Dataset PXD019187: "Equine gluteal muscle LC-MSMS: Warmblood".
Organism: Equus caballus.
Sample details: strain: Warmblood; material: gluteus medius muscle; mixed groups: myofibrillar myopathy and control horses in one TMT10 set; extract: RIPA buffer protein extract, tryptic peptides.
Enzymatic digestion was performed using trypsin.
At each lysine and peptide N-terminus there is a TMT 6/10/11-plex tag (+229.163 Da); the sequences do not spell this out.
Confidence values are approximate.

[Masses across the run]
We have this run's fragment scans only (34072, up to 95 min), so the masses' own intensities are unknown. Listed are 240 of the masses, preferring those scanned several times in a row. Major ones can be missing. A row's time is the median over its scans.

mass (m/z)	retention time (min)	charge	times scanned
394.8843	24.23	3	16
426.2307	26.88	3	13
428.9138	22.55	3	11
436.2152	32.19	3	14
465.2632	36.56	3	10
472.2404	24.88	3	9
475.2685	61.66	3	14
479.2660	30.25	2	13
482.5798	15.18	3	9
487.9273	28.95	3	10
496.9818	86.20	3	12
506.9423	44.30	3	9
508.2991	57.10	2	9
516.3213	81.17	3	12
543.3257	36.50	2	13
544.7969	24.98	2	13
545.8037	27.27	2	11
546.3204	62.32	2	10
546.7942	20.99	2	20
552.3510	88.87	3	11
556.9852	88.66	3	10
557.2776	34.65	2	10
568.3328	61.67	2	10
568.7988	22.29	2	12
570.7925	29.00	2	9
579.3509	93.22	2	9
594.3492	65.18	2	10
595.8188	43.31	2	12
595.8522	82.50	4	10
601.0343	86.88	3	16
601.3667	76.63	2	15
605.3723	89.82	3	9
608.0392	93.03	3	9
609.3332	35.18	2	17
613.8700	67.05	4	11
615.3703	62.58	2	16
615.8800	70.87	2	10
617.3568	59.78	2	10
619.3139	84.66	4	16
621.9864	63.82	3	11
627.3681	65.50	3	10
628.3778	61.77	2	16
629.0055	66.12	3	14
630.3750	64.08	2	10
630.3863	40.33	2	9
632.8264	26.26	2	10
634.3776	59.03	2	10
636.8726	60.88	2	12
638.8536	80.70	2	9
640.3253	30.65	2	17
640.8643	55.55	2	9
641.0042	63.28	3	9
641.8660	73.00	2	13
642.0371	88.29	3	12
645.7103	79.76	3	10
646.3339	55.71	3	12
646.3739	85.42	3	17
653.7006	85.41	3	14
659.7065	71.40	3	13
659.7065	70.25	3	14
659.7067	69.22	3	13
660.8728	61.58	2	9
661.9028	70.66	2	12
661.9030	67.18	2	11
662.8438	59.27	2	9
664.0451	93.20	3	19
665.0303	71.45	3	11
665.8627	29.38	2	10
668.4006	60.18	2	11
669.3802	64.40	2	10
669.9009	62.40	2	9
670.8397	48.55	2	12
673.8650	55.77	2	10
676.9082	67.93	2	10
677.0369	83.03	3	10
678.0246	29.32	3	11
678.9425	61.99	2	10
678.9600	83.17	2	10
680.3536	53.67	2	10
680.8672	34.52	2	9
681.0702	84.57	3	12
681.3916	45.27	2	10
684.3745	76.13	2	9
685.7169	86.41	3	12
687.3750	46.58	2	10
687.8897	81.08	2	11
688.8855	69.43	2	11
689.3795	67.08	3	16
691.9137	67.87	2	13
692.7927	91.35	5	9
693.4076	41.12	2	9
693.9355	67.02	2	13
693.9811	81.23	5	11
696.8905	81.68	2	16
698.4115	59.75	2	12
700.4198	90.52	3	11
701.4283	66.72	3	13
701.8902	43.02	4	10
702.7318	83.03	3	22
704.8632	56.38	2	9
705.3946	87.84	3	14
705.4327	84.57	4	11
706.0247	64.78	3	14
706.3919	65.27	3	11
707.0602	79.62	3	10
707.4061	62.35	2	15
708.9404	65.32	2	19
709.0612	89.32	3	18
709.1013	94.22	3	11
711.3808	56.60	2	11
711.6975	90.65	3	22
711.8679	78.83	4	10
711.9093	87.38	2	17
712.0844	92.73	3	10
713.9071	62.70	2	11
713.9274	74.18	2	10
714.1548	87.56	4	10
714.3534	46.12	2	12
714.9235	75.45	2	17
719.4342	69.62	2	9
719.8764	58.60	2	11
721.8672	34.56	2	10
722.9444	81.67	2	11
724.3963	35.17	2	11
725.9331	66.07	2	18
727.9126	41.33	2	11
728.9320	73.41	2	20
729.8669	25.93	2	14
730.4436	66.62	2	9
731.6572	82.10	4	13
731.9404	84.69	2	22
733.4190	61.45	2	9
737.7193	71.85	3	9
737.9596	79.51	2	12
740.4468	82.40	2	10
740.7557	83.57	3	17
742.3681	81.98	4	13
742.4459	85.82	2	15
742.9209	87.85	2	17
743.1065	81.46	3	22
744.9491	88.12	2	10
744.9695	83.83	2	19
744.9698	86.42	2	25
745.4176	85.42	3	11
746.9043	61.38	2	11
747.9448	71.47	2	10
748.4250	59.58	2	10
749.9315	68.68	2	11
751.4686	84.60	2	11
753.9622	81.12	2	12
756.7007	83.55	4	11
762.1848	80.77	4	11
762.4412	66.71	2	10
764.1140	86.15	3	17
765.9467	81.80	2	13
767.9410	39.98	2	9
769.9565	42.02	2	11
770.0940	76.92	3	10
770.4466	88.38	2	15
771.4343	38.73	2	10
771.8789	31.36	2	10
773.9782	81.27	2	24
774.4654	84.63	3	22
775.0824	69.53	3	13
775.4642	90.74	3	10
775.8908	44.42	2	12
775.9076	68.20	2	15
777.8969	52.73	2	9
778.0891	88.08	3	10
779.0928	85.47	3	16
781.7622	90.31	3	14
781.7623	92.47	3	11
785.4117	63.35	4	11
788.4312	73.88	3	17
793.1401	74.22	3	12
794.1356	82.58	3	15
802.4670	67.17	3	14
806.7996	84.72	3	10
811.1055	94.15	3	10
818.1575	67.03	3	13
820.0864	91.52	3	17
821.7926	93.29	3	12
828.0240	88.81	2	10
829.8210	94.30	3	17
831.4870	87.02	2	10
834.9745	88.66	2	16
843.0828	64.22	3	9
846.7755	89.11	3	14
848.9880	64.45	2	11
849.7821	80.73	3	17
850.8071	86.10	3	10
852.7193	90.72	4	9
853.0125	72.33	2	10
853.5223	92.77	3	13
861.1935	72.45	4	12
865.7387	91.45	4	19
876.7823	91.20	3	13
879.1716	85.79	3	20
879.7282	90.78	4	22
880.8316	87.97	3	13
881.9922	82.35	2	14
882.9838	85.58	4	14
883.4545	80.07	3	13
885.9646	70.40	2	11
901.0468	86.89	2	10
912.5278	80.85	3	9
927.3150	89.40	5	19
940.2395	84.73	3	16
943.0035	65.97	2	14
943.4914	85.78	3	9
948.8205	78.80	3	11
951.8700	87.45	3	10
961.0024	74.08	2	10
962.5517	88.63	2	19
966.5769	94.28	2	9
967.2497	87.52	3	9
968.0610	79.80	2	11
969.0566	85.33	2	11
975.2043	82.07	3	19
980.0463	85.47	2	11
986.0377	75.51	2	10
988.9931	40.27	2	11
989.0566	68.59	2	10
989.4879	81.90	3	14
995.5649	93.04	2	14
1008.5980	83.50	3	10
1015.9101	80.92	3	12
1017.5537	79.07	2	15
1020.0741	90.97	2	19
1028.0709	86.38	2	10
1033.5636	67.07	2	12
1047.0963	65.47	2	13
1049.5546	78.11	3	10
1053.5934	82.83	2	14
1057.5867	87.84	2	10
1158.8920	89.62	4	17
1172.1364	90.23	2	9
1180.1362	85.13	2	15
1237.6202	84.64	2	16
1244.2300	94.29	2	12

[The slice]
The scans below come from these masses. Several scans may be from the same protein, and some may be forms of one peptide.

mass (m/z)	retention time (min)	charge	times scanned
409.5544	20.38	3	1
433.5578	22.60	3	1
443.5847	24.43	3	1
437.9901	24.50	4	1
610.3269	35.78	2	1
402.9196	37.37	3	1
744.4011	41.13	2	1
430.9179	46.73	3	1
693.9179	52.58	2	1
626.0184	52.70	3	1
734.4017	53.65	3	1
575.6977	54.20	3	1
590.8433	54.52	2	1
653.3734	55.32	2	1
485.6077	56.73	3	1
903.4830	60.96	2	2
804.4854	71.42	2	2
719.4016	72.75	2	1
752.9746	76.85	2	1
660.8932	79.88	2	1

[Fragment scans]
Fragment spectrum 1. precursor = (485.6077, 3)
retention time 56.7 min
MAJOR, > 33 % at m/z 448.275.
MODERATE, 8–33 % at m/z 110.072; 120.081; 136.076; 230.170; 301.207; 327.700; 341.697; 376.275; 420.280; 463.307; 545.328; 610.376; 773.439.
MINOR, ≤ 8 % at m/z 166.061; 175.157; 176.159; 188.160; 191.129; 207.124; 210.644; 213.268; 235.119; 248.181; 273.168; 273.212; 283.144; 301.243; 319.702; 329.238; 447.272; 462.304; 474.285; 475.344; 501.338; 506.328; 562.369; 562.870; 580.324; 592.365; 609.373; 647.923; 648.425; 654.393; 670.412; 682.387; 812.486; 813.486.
Fragment ions:
  448.275 b2
  110.072 immonium H
  136.076 immonium Y
  463.307 y2
  610.376 y3
  230.170 tag ion
  301.207 b1
  773.439 y4
  376.275 y1
  545.328 b3
  120.081 immonium F
  341.697 b4^2
  420.280 a2
  682.387 b4
  273.212 a1
  654.393 a4
  207.124 int(PH-28)
  235.119 int(PH)
  592.365 y3-18
What it could be: {"AFPHYFSK": "99%"}
Source protein: Cytochrome b-c1 complex subunit 8 (UQCRQ, A0A3Q2HF92)

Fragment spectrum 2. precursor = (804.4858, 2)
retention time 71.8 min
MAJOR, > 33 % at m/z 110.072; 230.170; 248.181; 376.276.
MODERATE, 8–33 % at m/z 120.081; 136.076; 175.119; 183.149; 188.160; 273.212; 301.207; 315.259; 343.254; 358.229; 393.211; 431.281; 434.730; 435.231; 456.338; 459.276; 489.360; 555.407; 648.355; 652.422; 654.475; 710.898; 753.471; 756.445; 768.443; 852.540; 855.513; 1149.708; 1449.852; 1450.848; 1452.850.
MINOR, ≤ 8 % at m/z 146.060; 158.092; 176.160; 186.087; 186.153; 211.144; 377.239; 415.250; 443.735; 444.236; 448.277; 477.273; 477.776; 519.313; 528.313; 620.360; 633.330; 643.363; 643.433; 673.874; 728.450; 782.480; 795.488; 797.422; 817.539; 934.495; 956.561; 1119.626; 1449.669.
Fragment ions:
  230.170 tag ion
  376.276 y1
  459.276 b3
  136.076 immonium Y
  1149.708 y8
  753.471 y4
  431.281 a3
  489.360 y2
  358.229 b2
  756.445 b6
  301.207 b1
  855.513 b7
  652.422 y3
  273.212 a1
  852.540 y5
  956.561 b8
  643.363 b5
  728.450 a6
  477.273 int(LVTY)
  1119.626 b9
  795.488 p-18^2
What it could be: {"AGTPSLVTYLK": "99%"}
Source protein: Obscurin (OBSCN, A0A9L0SKN7)

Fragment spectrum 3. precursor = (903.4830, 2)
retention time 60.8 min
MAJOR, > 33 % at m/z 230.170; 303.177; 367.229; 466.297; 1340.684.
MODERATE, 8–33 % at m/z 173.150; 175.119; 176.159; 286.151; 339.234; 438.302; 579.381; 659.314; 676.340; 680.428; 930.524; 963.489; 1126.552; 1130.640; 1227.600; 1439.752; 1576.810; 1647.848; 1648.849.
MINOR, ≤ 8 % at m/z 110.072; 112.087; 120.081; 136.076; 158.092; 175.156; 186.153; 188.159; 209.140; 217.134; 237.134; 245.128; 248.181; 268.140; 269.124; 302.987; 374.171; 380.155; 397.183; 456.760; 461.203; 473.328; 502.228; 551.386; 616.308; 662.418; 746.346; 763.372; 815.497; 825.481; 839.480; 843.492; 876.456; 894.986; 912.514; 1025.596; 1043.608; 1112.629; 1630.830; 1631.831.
Fragment ions:
  230.170 tag ion
  367.229 b1
  466.297 b2
  303.177 y2
  1340.684 y11
  339.234 a1
  1439.752 y12
  579.381 b3
  175.119 y1
  1227.600 y10
  659.314 y5-17
  676.340 y5
  680.428 b4
  438.302 a2
  1126.552 y9
  963.489 y8
  930.524 b6
  286.151 y2-17
  1130.640 b8
  374.171 int(PFE)
  110.072 immonium H
  763.372 y6
  217.134 int(PF-28)
  245.128 int(PF)
  843.492 b5
  662.418 b4-18
  1025.596 b7-18
  912.514 b6-18
  876.456 y7
  158.092 y1-17
  1112.629 b8-18
  502.228 int(PFEQ)
  551.386 a3
  746.346 y6-17
  825.481 b5-18
  1043.608 b7
  456.760 b6-18^2
  461.203 int(SPFE)
  120.081 immonium F
  815.497 a5
  112.087 immonium R-17
  136.076 immonium Y
What it could be: {"HVITYSLSPFEQR": "99%"}
Source protein: Cytochrome b-c1 complex subunit 8 (UQCRQ, A0A3Q2HF92)

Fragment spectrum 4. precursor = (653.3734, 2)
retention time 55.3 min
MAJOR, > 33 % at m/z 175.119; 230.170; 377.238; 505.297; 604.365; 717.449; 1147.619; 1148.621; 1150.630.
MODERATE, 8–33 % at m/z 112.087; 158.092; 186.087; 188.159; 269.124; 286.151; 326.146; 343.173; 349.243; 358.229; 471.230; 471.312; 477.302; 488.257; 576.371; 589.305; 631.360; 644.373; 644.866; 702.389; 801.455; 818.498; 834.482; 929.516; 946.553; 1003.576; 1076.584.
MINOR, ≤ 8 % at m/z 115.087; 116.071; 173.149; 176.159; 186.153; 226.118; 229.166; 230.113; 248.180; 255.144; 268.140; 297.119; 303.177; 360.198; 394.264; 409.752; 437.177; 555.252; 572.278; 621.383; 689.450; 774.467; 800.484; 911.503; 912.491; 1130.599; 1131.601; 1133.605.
Fragment ions:
  230.170 tag ion
  175.119 y1
  505.297 b2
  604.365 b3
  717.449 b4
  377.238 b1
  929.516 y8
  349.243 a1
  702.389 y6
  818.498 b5
  801.455 y7
  158.092 y1-17
  589.305 y5
  576.371 a3
  343.173 y3-17
  186.087 int(QG)
  644.866 p-17^2
  946.553 b6
  644.373 p-18^2
  477.302 a2
  286.151 y2-17
  112.087 immonium R-17
  1003.576 b7
  471.230 y4-17
  488.257 y4
  800.484 b5-18
  912.491 y8-17
  572.278 y5-17
  230.113 int(TQ)
  911.503 y8-18
  689.450 a4
  360.198 y3
  303.177 y2
What it could be: {"FQVLTQGQR": "99%"}
Source protein: Obscurin (OBSCN, A0A9L0SKN7)

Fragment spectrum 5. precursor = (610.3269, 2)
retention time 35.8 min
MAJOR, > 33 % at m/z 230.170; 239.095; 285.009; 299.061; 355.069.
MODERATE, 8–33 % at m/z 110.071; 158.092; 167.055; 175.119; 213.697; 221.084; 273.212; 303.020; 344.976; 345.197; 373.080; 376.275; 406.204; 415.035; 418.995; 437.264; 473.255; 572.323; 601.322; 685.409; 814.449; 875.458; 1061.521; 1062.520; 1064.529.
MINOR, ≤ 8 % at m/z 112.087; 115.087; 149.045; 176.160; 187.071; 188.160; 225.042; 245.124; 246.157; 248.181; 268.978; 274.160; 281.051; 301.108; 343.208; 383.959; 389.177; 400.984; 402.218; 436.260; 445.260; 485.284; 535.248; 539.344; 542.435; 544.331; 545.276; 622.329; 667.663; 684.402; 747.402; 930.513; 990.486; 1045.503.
Fragment ions:
  230.170 tag ion
  875.458 y9
  572.323 b4
  685.409 b5
  175.119 y1
  406.204 y4
  473.255 b3
  345.197 b1
  158.092 y1-17
  601.322 p-18^2
  814.449 b6
  245.124 y2-17
  544.331 a4
  535.248 y5
  445.260 a3
  112.087 immonium R-17
  389.177 y4-17
  747.402 y7
  402.218 b2
What it could be: {"DGAVLEGSSR": "99%"}
Source protein: Obscurin (OBSCN, A0A9L0SKN7)

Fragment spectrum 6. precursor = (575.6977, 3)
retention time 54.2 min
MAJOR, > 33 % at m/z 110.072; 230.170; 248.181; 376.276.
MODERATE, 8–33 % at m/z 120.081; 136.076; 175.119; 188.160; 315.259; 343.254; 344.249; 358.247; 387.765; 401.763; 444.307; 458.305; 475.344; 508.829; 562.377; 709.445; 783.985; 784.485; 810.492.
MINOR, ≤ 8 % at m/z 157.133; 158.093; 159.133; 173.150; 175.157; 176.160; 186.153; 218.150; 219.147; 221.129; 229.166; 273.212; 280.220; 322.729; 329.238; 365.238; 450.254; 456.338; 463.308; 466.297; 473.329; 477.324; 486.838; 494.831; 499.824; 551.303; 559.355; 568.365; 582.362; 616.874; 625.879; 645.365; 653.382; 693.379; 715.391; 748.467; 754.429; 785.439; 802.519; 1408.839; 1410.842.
Fragment ions:
  230.170 tag ion
  376.276 y1
  401.763 b4^2
  562.377 y3
  508.829 b6^2
  120.081 immonium F
  810.492 y5
  458.305 b5^2
  709.445 y4
  475.344 y2
  358.247 b3^2
  499.824 b6-18^2
  625.879 b8^2
  582.362 b7^2
  616.874 b8-18^2
  802.519 b4
  322.729 b2^2
What it could be: {"KGASITFSVK": "99%"}
Source protein: Obscurin (OBSCN, A0A9L0SKN7)

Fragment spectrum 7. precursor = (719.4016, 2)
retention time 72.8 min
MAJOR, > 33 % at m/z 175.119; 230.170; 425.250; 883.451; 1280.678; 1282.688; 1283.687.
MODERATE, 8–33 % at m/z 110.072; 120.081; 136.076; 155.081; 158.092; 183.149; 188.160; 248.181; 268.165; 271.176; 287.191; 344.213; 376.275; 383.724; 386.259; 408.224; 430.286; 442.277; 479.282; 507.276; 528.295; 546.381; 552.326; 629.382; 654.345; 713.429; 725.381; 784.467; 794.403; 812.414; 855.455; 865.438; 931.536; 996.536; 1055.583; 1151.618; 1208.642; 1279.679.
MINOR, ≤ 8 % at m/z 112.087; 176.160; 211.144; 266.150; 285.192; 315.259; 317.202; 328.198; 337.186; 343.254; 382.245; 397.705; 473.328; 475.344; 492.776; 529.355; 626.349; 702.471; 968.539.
Fragment ions:
  230.170 tag ion
  175.119 y1
  425.250 y4-17
  883.451 b7
  812.414 b6
  442.277 y4
  996.536 b8
  507.276 b3
  155.081 int(PG)
  654.345 b4
  479.282 a3
  725.381 b5
  120.081 immonium F
  158.092 y1-17
  136.076 immonium Y
  344.213 b2
  784.467 y8
  794.403 b6-18
  268.165 int(LPG)
  855.455 a7
  931.536 y9
  287.191 b1
  865.438 b7-18
  183.149 int(LP-28)
  1151.618 y11
  271.176 y2-17
  713.429 y7
  626.349 a4
  211.144 int(LP)
  112.087 immonium R-17
  328.198 y3-17
  968.539 a8
What it could be: {"GGYFASALPGLR": "99%"}
Source protein: Obscurin (OBSCN, A0A9L0SKN7)

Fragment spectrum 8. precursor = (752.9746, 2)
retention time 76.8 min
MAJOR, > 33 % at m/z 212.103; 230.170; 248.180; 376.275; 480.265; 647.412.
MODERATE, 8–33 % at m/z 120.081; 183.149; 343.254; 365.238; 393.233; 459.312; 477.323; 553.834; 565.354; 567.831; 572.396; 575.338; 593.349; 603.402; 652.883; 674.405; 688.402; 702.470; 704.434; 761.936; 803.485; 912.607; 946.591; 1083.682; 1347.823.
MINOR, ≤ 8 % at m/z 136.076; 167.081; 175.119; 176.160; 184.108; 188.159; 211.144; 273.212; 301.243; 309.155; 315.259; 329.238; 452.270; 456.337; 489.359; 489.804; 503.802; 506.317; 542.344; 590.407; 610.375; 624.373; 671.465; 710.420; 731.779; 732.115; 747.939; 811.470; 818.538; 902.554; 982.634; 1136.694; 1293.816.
Fragment ions:
  230.170 tag ion
  376.275 y1
  480.265 b2
  912.607 y6
  593.349 b3
  603.402 y3
  393.233 b1
  565.354 a3
  365.238 a1
  702.470 y4
  803.485 b5
  575.338 b3-18
  489.359 y2
  136.076 immonium Y
  902.554 b6
  452.270 a2
What it could be: {"YSLPIVNLK": "99%"}
Source protein: Collagen alpha-1(XV) chain (COL15A1, F6Q947)

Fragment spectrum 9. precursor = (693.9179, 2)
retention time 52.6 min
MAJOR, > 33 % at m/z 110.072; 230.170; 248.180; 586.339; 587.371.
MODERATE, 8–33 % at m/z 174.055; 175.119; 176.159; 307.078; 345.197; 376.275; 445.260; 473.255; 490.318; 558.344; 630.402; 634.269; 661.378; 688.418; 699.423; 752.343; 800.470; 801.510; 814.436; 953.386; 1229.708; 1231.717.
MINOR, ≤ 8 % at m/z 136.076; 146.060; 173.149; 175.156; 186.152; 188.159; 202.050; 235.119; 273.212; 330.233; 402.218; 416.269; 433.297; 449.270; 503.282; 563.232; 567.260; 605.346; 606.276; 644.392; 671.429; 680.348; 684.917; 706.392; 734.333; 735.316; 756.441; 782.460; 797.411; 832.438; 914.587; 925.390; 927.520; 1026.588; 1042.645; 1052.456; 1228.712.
Fragment ions:
  230.170 tag ion
  587.371 y4
  586.339 b4
  473.255 b3
  699.423 b5
  800.470 b6
  490.318 y3
  688.418 y5
  345.197 b1
  376.275 y1
  445.260 a3
  558.344 a4
  801.510 y6
  402.218 b2
  433.297 y2
  782.460 b6-18
  671.429 a5
  1042.645 y9
  914.587 y7
  684.917 p-18^2
  416.269 y2-17
What it could be: {"DGALLTPGGK": "99%"}
Source protein: Obscurin (OBSCN, A0A9L0SKN7)

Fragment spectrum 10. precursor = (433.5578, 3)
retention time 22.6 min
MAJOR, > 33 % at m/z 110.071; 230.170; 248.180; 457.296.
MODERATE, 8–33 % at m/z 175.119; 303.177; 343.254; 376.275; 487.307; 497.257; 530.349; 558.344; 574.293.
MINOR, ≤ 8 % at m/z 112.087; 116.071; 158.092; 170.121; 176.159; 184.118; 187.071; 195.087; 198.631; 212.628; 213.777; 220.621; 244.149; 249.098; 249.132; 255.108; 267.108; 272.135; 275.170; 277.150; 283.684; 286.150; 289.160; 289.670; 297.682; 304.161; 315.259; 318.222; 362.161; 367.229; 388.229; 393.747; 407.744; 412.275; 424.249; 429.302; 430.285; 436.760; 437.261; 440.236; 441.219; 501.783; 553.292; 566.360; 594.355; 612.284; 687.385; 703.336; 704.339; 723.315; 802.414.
Fragment ions:
  110.071 immonium H
  230.170 tag ion
  175.119 y1
  487.307 b3
  343.254 b1
  558.344 b4
  497.257 y4
  303.177 y2
  530.349 a4
  612.284 y5
  220.621 y3^2
  315.259 a1
  430.285 b2
  249.132 y4^2
  440.236 y3
  112.087 immonium R-17
  286.150 y2-17
  158.092 y1-17
  687.385 b5
  802.414 b6
  362.161 y6-18^2
  412.275 b2-18
  195.087 int(GH)
  723.315 y6-18
What it could be: {"LSGAEDGHQR": "99%"}
Source protein: Collagen alpha-1(XV) chain (COL15A1, F6Q947)

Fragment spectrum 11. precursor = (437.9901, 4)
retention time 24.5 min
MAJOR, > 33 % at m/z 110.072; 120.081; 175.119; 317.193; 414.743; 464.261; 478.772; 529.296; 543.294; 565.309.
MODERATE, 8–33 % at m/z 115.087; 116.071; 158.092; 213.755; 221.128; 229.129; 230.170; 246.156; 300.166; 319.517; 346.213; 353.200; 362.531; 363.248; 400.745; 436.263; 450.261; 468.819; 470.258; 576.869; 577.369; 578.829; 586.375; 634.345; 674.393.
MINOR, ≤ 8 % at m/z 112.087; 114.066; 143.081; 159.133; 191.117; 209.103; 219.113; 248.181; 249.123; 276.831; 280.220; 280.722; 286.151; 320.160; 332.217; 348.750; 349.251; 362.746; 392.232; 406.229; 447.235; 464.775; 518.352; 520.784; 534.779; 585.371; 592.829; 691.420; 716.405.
Fragment ions:
  543.294 b8^2
  464.261 y4
  175.119 y1
  120.081 immonium F
  317.193 y3
  414.743 b5^2
  478.772 b7^2
  565.309 y5
  110.072 immonium H
  230.170 tag ion
  158.092 y1-17
  346.213 b4^2
  450.261 b6^2
  221.128 int(TF-28)
  229.129 y2-17
  246.156 y2
  319.517 b7^3
  674.393 b4-17
  300.166 y3-17
  115.087 int(AA-28)
  362.531 b8^3
  634.345 b10-18^2
  470.258 b7-17^2
  592.829 b9^2
  112.087 immonium R-17
  406.229 b5-17^2
  691.420 b4
  219.113 int(FA)
  447.235 y4-17
  534.779 b8-17^2
  249.123 int(TF)
  276.831 b5^3
  143.081 int(AA)
  191.117 int(FA-28)
  320.160 int(TFA)
  209.103 int(HA)
What it could be: {"ARPHHAGEVTFAAR": "99%"}
Source protein: Obscurin (OBSCN, A0A9L0SKN7)

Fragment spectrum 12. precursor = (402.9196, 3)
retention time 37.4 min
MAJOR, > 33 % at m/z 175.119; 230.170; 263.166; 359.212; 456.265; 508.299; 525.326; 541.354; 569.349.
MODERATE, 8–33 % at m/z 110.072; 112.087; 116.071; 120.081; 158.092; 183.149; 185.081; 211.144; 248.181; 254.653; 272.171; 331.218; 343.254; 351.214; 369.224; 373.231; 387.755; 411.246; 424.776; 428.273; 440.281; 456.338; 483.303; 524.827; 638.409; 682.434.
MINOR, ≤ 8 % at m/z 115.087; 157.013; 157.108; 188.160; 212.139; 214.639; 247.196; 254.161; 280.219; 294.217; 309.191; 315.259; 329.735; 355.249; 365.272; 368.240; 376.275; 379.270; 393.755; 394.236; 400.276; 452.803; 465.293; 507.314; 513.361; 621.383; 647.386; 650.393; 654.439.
Fragment ions:
  175.119 y1
  569.349 b3
  359.212 b1
  525.326 y4
  456.265 b2
  230.170 tag ion
  263.166 y4^2
  541.354 a3
  508.299 y4-17
  428.273 y3
  351.214 int(PPR)
  424.776 y7^2
  158.092 y1-17
  411.246 y3-17
  112.087 immonium R-17
  211.144 int(PL)
  682.434 b4
  331.218 y2
  183.149 int(PL-28)
  254.653 y4-17^2
  638.409 y5
  654.439 a4
  254.161 int(PR)
  621.383 y5-17
  507.314 y4-18
  157.108 y1-18
  214.639 y3^2
What it could be: {"EPLLPPRR": "99%"}
Source protein: E3 ubiquitin-protein ligase Topors (TOPORS, A0A9L0S651)

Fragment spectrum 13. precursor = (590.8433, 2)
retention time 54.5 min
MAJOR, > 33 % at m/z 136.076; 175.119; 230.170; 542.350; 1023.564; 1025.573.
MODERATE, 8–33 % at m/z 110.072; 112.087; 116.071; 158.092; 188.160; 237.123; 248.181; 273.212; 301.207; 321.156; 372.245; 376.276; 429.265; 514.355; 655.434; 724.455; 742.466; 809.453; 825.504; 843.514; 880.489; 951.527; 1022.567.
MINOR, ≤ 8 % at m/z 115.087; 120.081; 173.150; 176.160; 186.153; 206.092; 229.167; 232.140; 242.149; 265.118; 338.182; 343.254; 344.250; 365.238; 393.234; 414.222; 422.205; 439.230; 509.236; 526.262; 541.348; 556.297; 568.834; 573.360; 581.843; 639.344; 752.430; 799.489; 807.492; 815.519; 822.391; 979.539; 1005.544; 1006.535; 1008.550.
Fragment ions:
  230.170 tag ion
  542.350 b4
  175.119 y1
  136.076 immonium Y
  655.434 b5
  429.265 b3
  301.207 b1
  321.156 y2-17
  880.489 y8
  158.092 y1-17
  273.212 a1
  742.466 b6
  514.355 a4
  825.504 b7-18
  724.455 b6-18
  372.245 b2
  237.123 int(TY-28)
  809.453 y7
  112.087 immonium R-17
  843.514 b7
  338.182 y2
  526.262 y4
  581.843 p-18^2
  639.344 y5
  509.236 y4-17
  422.205 y3-17
  242.149 int(AGL)
  439.230 y3
  815.519 a7
  265.118 int(TY)
  344.250 a2
  752.430 y6
What it could be: {"AAGLLSTYR": "99%"}
Source protein: Collagen alpha-1(XV) chain (COL15A1, F6Q947)

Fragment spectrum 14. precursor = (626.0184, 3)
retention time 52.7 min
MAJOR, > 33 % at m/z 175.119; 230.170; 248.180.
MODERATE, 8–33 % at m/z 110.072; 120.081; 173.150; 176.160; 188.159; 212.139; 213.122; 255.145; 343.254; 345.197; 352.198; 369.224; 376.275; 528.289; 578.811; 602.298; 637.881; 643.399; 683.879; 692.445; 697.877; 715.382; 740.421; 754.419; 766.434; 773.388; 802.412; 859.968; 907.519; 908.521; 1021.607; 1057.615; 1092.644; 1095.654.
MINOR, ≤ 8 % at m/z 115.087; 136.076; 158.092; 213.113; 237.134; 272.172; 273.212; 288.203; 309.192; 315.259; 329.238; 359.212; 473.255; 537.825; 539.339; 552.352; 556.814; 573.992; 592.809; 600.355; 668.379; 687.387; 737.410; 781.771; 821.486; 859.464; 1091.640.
Fragment ions:
  230.170 tag ion
  175.119 y1
  692.445 y6
  697.877 b10^2
  352.198 y3-17
  602.298 b3
  754.419 b11^2
  369.224 y3
  345.197 b1
  802.412 b5
  637.881 y11^2
  766.434 y13^2
  255.145 y2-17
  715.382 b4
  528.289 b7^2
  1057.615 y9-17
  272.172 y2
  473.255 b2
  821.486 y7
  592.809 b8^2
  537.825 y9^2
  158.092 y1-17
  687.387 a4
What it could be: {"DQELSPREPLLPPR": "99%"}
Source protein: E3 ubiquitin-protein ligase Topors (TOPORS, A0A9L0S651)

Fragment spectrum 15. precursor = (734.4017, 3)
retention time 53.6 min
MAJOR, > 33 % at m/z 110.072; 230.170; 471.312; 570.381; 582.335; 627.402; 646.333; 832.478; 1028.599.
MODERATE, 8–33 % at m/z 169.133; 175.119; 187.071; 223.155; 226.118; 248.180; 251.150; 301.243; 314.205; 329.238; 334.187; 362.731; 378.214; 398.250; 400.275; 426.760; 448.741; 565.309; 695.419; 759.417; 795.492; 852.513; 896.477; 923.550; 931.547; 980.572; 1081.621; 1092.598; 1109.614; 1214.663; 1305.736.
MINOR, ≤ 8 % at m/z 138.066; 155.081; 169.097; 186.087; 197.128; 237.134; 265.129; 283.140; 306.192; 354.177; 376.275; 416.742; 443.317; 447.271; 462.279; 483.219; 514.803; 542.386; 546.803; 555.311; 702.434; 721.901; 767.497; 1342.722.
Fragment ions:
  627.402 b5
  582.335 y5-64
  110.072 immonium H
  471.312 b3
  646.333 y5
  570.381 b4
  1028.599 y9-64
  230.170 tag ion
  832.478 y7-64
  1109.614 b11
  695.419 y6-64
  400.275 b2
  329.238 b1
  223.155 int(HL-28)
  251.150 int(HL)
  226.118 int(PQ)
  795.492 b7
  852.513 b8
  169.133 int(PV-28)
  334.187 int(PVH)
  759.417 y6
  896.477 y7
  175.119 y1
  980.572 b10
  923.550 b9
  301.243 a1
  1305.736 b13
  1092.598 y9
  1081.621 a11
  931.547 y8-64
  187.071 int(GE)
  1214.663 y11-64
  448.741 y7^2
  721.901 b14^2
  447.271 int(PVHL)
  542.386 a4
  767.497 a7
  416.742 y7-64^2
  546.803 y9^2
  1342.722 y13-64
  283.140 int(GPAG)
  443.317 a3
  483.219 int(PAGAGE)
  514.803 y9-64^2
  186.087 int(GAG)
  155.081 int(GP)
  237.134 int(VH)
  354.177 int(PAGAG)
  197.128 int(PV)
  169.097 int(PA)
What it could be: {"VAAVGPAGAGEPVHLPQM(+15.99)VR": "99%"}
Source protein: Obscurin (OBSCN, A0A9L0SKN7)

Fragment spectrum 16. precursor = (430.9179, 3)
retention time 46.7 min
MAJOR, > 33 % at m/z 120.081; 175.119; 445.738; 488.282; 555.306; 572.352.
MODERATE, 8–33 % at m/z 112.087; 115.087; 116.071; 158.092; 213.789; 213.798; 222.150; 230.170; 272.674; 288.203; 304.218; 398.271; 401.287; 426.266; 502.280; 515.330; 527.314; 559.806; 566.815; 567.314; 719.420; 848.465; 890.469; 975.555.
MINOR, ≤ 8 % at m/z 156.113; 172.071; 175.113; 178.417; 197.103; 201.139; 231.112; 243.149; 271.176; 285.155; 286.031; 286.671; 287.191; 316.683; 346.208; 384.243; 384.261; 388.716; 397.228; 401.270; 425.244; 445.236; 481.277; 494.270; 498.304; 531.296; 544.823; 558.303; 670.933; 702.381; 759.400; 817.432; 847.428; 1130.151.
Fragment ions:
  175.119 y1
  120.081 immonium F
  445.738 b6^2
  555.306 b3-17
  572.352 y5
  502.280 b7^2
  719.420 y6
  288.203 y2
  426.266 b2-17
  222.150 b2^2
  890.469 b6
  515.330 y4
  158.092 y1-17
  401.287 y3
  112.087 immonium R-17
  848.465 y7
  230.170 tag ion
  271.176 y2-17
  287.191 b1
  759.400 b5-17
  388.716 b5^2
  498.304 y4-17
  286.671 b3^2
  425.244 p-17^3
  285.155 int(GNL)
  384.261 y3-17
  172.071 int(GN)
  494.270 y8-17^2
  702.381 b4-17
What it could be: {"GREFGNLIR": "99%"}
Source protein: Cytochrome b-c1 complex subunit 8 (UQCRQ, A0A3Q2HF92)

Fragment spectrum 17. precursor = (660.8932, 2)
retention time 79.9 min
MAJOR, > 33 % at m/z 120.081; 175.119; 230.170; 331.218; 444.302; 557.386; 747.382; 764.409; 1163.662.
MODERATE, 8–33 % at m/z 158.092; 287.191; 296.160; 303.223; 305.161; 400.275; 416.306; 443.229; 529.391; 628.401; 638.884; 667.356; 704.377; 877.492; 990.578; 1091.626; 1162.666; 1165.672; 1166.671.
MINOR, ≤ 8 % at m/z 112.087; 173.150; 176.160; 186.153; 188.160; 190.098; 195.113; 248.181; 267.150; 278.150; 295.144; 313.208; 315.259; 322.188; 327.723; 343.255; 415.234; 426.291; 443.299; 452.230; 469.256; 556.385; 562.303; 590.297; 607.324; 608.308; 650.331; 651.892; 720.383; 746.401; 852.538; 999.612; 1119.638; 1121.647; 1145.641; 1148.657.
Fragment ions:
  557.386 b3
  444.302 b2
  764.409 y6
  230.170 tag ion
  331.218 b1
  175.119 y1
  120.081 immonium F
  747.382 y6-17
  529.391 a3
  990.578 y8
  303.223 a1
  416.306 a2
  877.492 y7
  305.161 y2-17
  443.229 int(PPTF)
  296.160 int(PPT)
  158.092 y1-17
  667.356 y5
  278.150 int(PPT-18)
  590.297 int(PPTFF)
  852.538 b6
  322.188 y2
  651.892 p-18^2
  112.087 immonium R-17
  426.291 b2-18
  650.331 y5-17
  267.150 int(FF-28)
  746.401 y6-18
  295.144 int(FF)
  469.256 y3
  195.113 int(PP)
  999.612 b7
  452.230 y3-17
What it could be: {"TLIPPTFFR": "99%"}
Source protein: Collagen alpha-1(XV) chain (COL15A1, F6Q947)

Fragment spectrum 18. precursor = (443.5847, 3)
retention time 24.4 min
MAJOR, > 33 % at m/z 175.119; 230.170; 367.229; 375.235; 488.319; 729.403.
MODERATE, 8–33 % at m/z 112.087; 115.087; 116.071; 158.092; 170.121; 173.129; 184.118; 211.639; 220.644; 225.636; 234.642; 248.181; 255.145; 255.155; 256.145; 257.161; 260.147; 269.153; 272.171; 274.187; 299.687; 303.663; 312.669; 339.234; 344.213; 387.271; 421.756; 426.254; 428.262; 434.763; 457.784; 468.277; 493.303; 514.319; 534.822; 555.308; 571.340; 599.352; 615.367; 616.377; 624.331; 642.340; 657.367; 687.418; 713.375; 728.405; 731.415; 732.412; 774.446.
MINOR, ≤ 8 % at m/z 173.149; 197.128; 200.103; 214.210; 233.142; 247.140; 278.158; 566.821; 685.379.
Fragment ions:
  175.119 y1
  367.229 b1
  488.319 y4
  230.170 tag ion
  375.235 y3
  616.377 y5
  158.092 y1-17
  269.153 b3-18^2
  599.352 y5-17
  312.669 b4-18^2
  642.340 b4
  184.118 b1^2
  225.636 b2-18^2
  774.446 y7
  344.213 y6^2
  234.642 b2^2
  339.234 a1
  274.187 y2
  257.161 y2-17
  468.277 b2
  713.375 b5
  687.418 y6
  555.308 b3
  624.331 b4-18
  112.087 immonium R-17
  299.687 y5-18^2
  685.379 a5
  278.158 b3^2
  200.103 int(AQ)
What it could be: {"HTSSAQLTVR": "99%"}
Source protein: Obscurin (OBSCN, A0A9L0SKN7)

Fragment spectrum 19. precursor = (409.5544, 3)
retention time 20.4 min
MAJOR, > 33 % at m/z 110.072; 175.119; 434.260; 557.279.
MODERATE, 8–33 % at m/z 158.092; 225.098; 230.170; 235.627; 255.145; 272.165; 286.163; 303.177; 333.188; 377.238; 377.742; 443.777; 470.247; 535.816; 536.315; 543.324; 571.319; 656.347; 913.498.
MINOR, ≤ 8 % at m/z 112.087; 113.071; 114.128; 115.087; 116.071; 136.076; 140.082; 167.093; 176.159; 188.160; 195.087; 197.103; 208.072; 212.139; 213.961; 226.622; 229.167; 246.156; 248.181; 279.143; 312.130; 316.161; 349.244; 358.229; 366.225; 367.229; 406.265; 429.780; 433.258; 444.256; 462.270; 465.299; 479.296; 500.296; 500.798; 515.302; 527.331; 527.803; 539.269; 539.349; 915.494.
Fragment ions:
  110.072 immonium H
  434.260 b2
  175.119 y1
  557.279 y5
  571.319 b3
  230.170 tag ion
  543.324 a3
  333.188 y3
  225.098 int(SH)
  470.247 y4
  377.238 b1
  286.163 b3^2
  158.092 y1-17
  656.347 y6
  235.627 y4^2
  112.087 immonium R-17
  349.244 a1
  279.143 y5^2
  167.093 int(GH-28)
  195.087 int(GH)
  539.269 y5-18
  197.103 int(SH-28)
  246.156 y2
  226.622 y4-18^2
  312.130 int(SHS)
  406.265 a2
  316.161 y3-17
What it could be: {"FGHVSHSAR": "99%"}
Source protein: Obscurin (OBSCN, A0A9L0SKN7)

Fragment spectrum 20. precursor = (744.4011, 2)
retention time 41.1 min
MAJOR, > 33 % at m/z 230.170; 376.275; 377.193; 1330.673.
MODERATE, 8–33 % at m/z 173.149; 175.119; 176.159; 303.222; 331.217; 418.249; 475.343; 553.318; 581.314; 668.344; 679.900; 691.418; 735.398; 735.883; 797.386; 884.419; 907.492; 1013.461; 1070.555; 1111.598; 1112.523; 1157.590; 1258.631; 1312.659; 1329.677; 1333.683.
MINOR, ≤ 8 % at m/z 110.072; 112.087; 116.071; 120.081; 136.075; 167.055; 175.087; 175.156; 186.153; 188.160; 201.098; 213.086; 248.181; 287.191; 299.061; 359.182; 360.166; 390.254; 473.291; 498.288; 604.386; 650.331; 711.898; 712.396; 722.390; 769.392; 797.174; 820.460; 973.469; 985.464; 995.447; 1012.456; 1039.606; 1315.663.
Fragment ions:
  230.170 tag ion
  376.275 y1
  735.398 p-18^2
  475.343 y2
  1013.461 b7
  691.418 y4
  331.217 b1
  797.386 b5
  907.492 y6
  581.314 b3
  1112.523 b8
  418.249 b2
  303.222 a1
  1157.590 y8
  884.419 b6
  668.344 b4
  1070.555 y7
  553.318 a3
  735.883 p-17^2
  985.464 a7
  390.254 a2
  604.386 y3
  820.460 y5
  995.447 b7-18
  769.392 a5
  650.331 b4-18
  136.075 immonium Y
What it could be: {"TSYSESEVK": "99%"}
Source protein: Obscurin (OBSCN, A0A9L0SKN7)

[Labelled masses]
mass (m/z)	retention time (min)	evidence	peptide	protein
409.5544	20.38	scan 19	FGHVSHSAR	OBSCN
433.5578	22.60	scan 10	LSGAEDGHQR	COL15A1
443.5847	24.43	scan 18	HTSSAQLTVR	OBSCN
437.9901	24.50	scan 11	ARPHHAGEVTFAAR	OBSCN
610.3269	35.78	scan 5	DGAVLEGSSR	OBSCN
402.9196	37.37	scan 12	EPLLPPRR	TOPORS
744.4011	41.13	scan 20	TSYSESEVK	OBSCN
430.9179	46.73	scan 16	GREFGNLIR	UQCRQ
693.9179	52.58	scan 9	DGALLTPGGK	OBSCN
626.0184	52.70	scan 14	DQELSPREPLLPPR	TOPORS
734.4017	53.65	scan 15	VAAVGPAGAGEPVHLPQM(+15.99)VR	OBSCN
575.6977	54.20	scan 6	KGASITFSVK	OBSCN
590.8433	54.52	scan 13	AAGLLSTYR	COL15A1
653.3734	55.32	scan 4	FQVLTQGQR	OBSCN
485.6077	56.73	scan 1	AFPHYFSK	UQCRQ
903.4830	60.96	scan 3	HVITYSLSPFEQR	UQCRQ
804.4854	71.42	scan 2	AGTPSLVTYLK	OBSCN
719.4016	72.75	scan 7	GGYFASALPGLR	OBSCN
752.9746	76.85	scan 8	YSLPIVNLK	COL15A1
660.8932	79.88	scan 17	TLIPPTFFR	COL15A1

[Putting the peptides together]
- Scans 1, 3 and 16: 3 peptides of Cytochrome b-c1 complex subunit 8 (UQCRQ, A0A3Q2HF92). These scans cover residues 103-111 and 114-134 of its 183 residues.
- Scans 2, 4, 5, 6, 7, 9, 11, 15, 18, 19 and 20: 11 peptides of Obscurin (OBSCN, A0A9L0SKN7). These scans cover residues 5265-5274, 5524-5537, 5624-5643, 5694-5702, 5837-5847, 6003-6011, 6409-6418, 7171-7180, 7935-7946, 8511-8520 and 8774-8782 of its 8981 residues.
- Scans 8, 10, 13 and 17: 4 peptides of Collagen alpha-1(XV) chain (COL15A1, F6Q947). These scans cover residues 80-88, 123-132, 1243-1251 and 1271-1279 of its 1388 residues.
- Scans 12 and 14: 2 peptides of E3 ubiquitin-protein ligase Topors (TOPORS, A0A9L0S651). These scans cover residues 25-39 of its 1039 residues.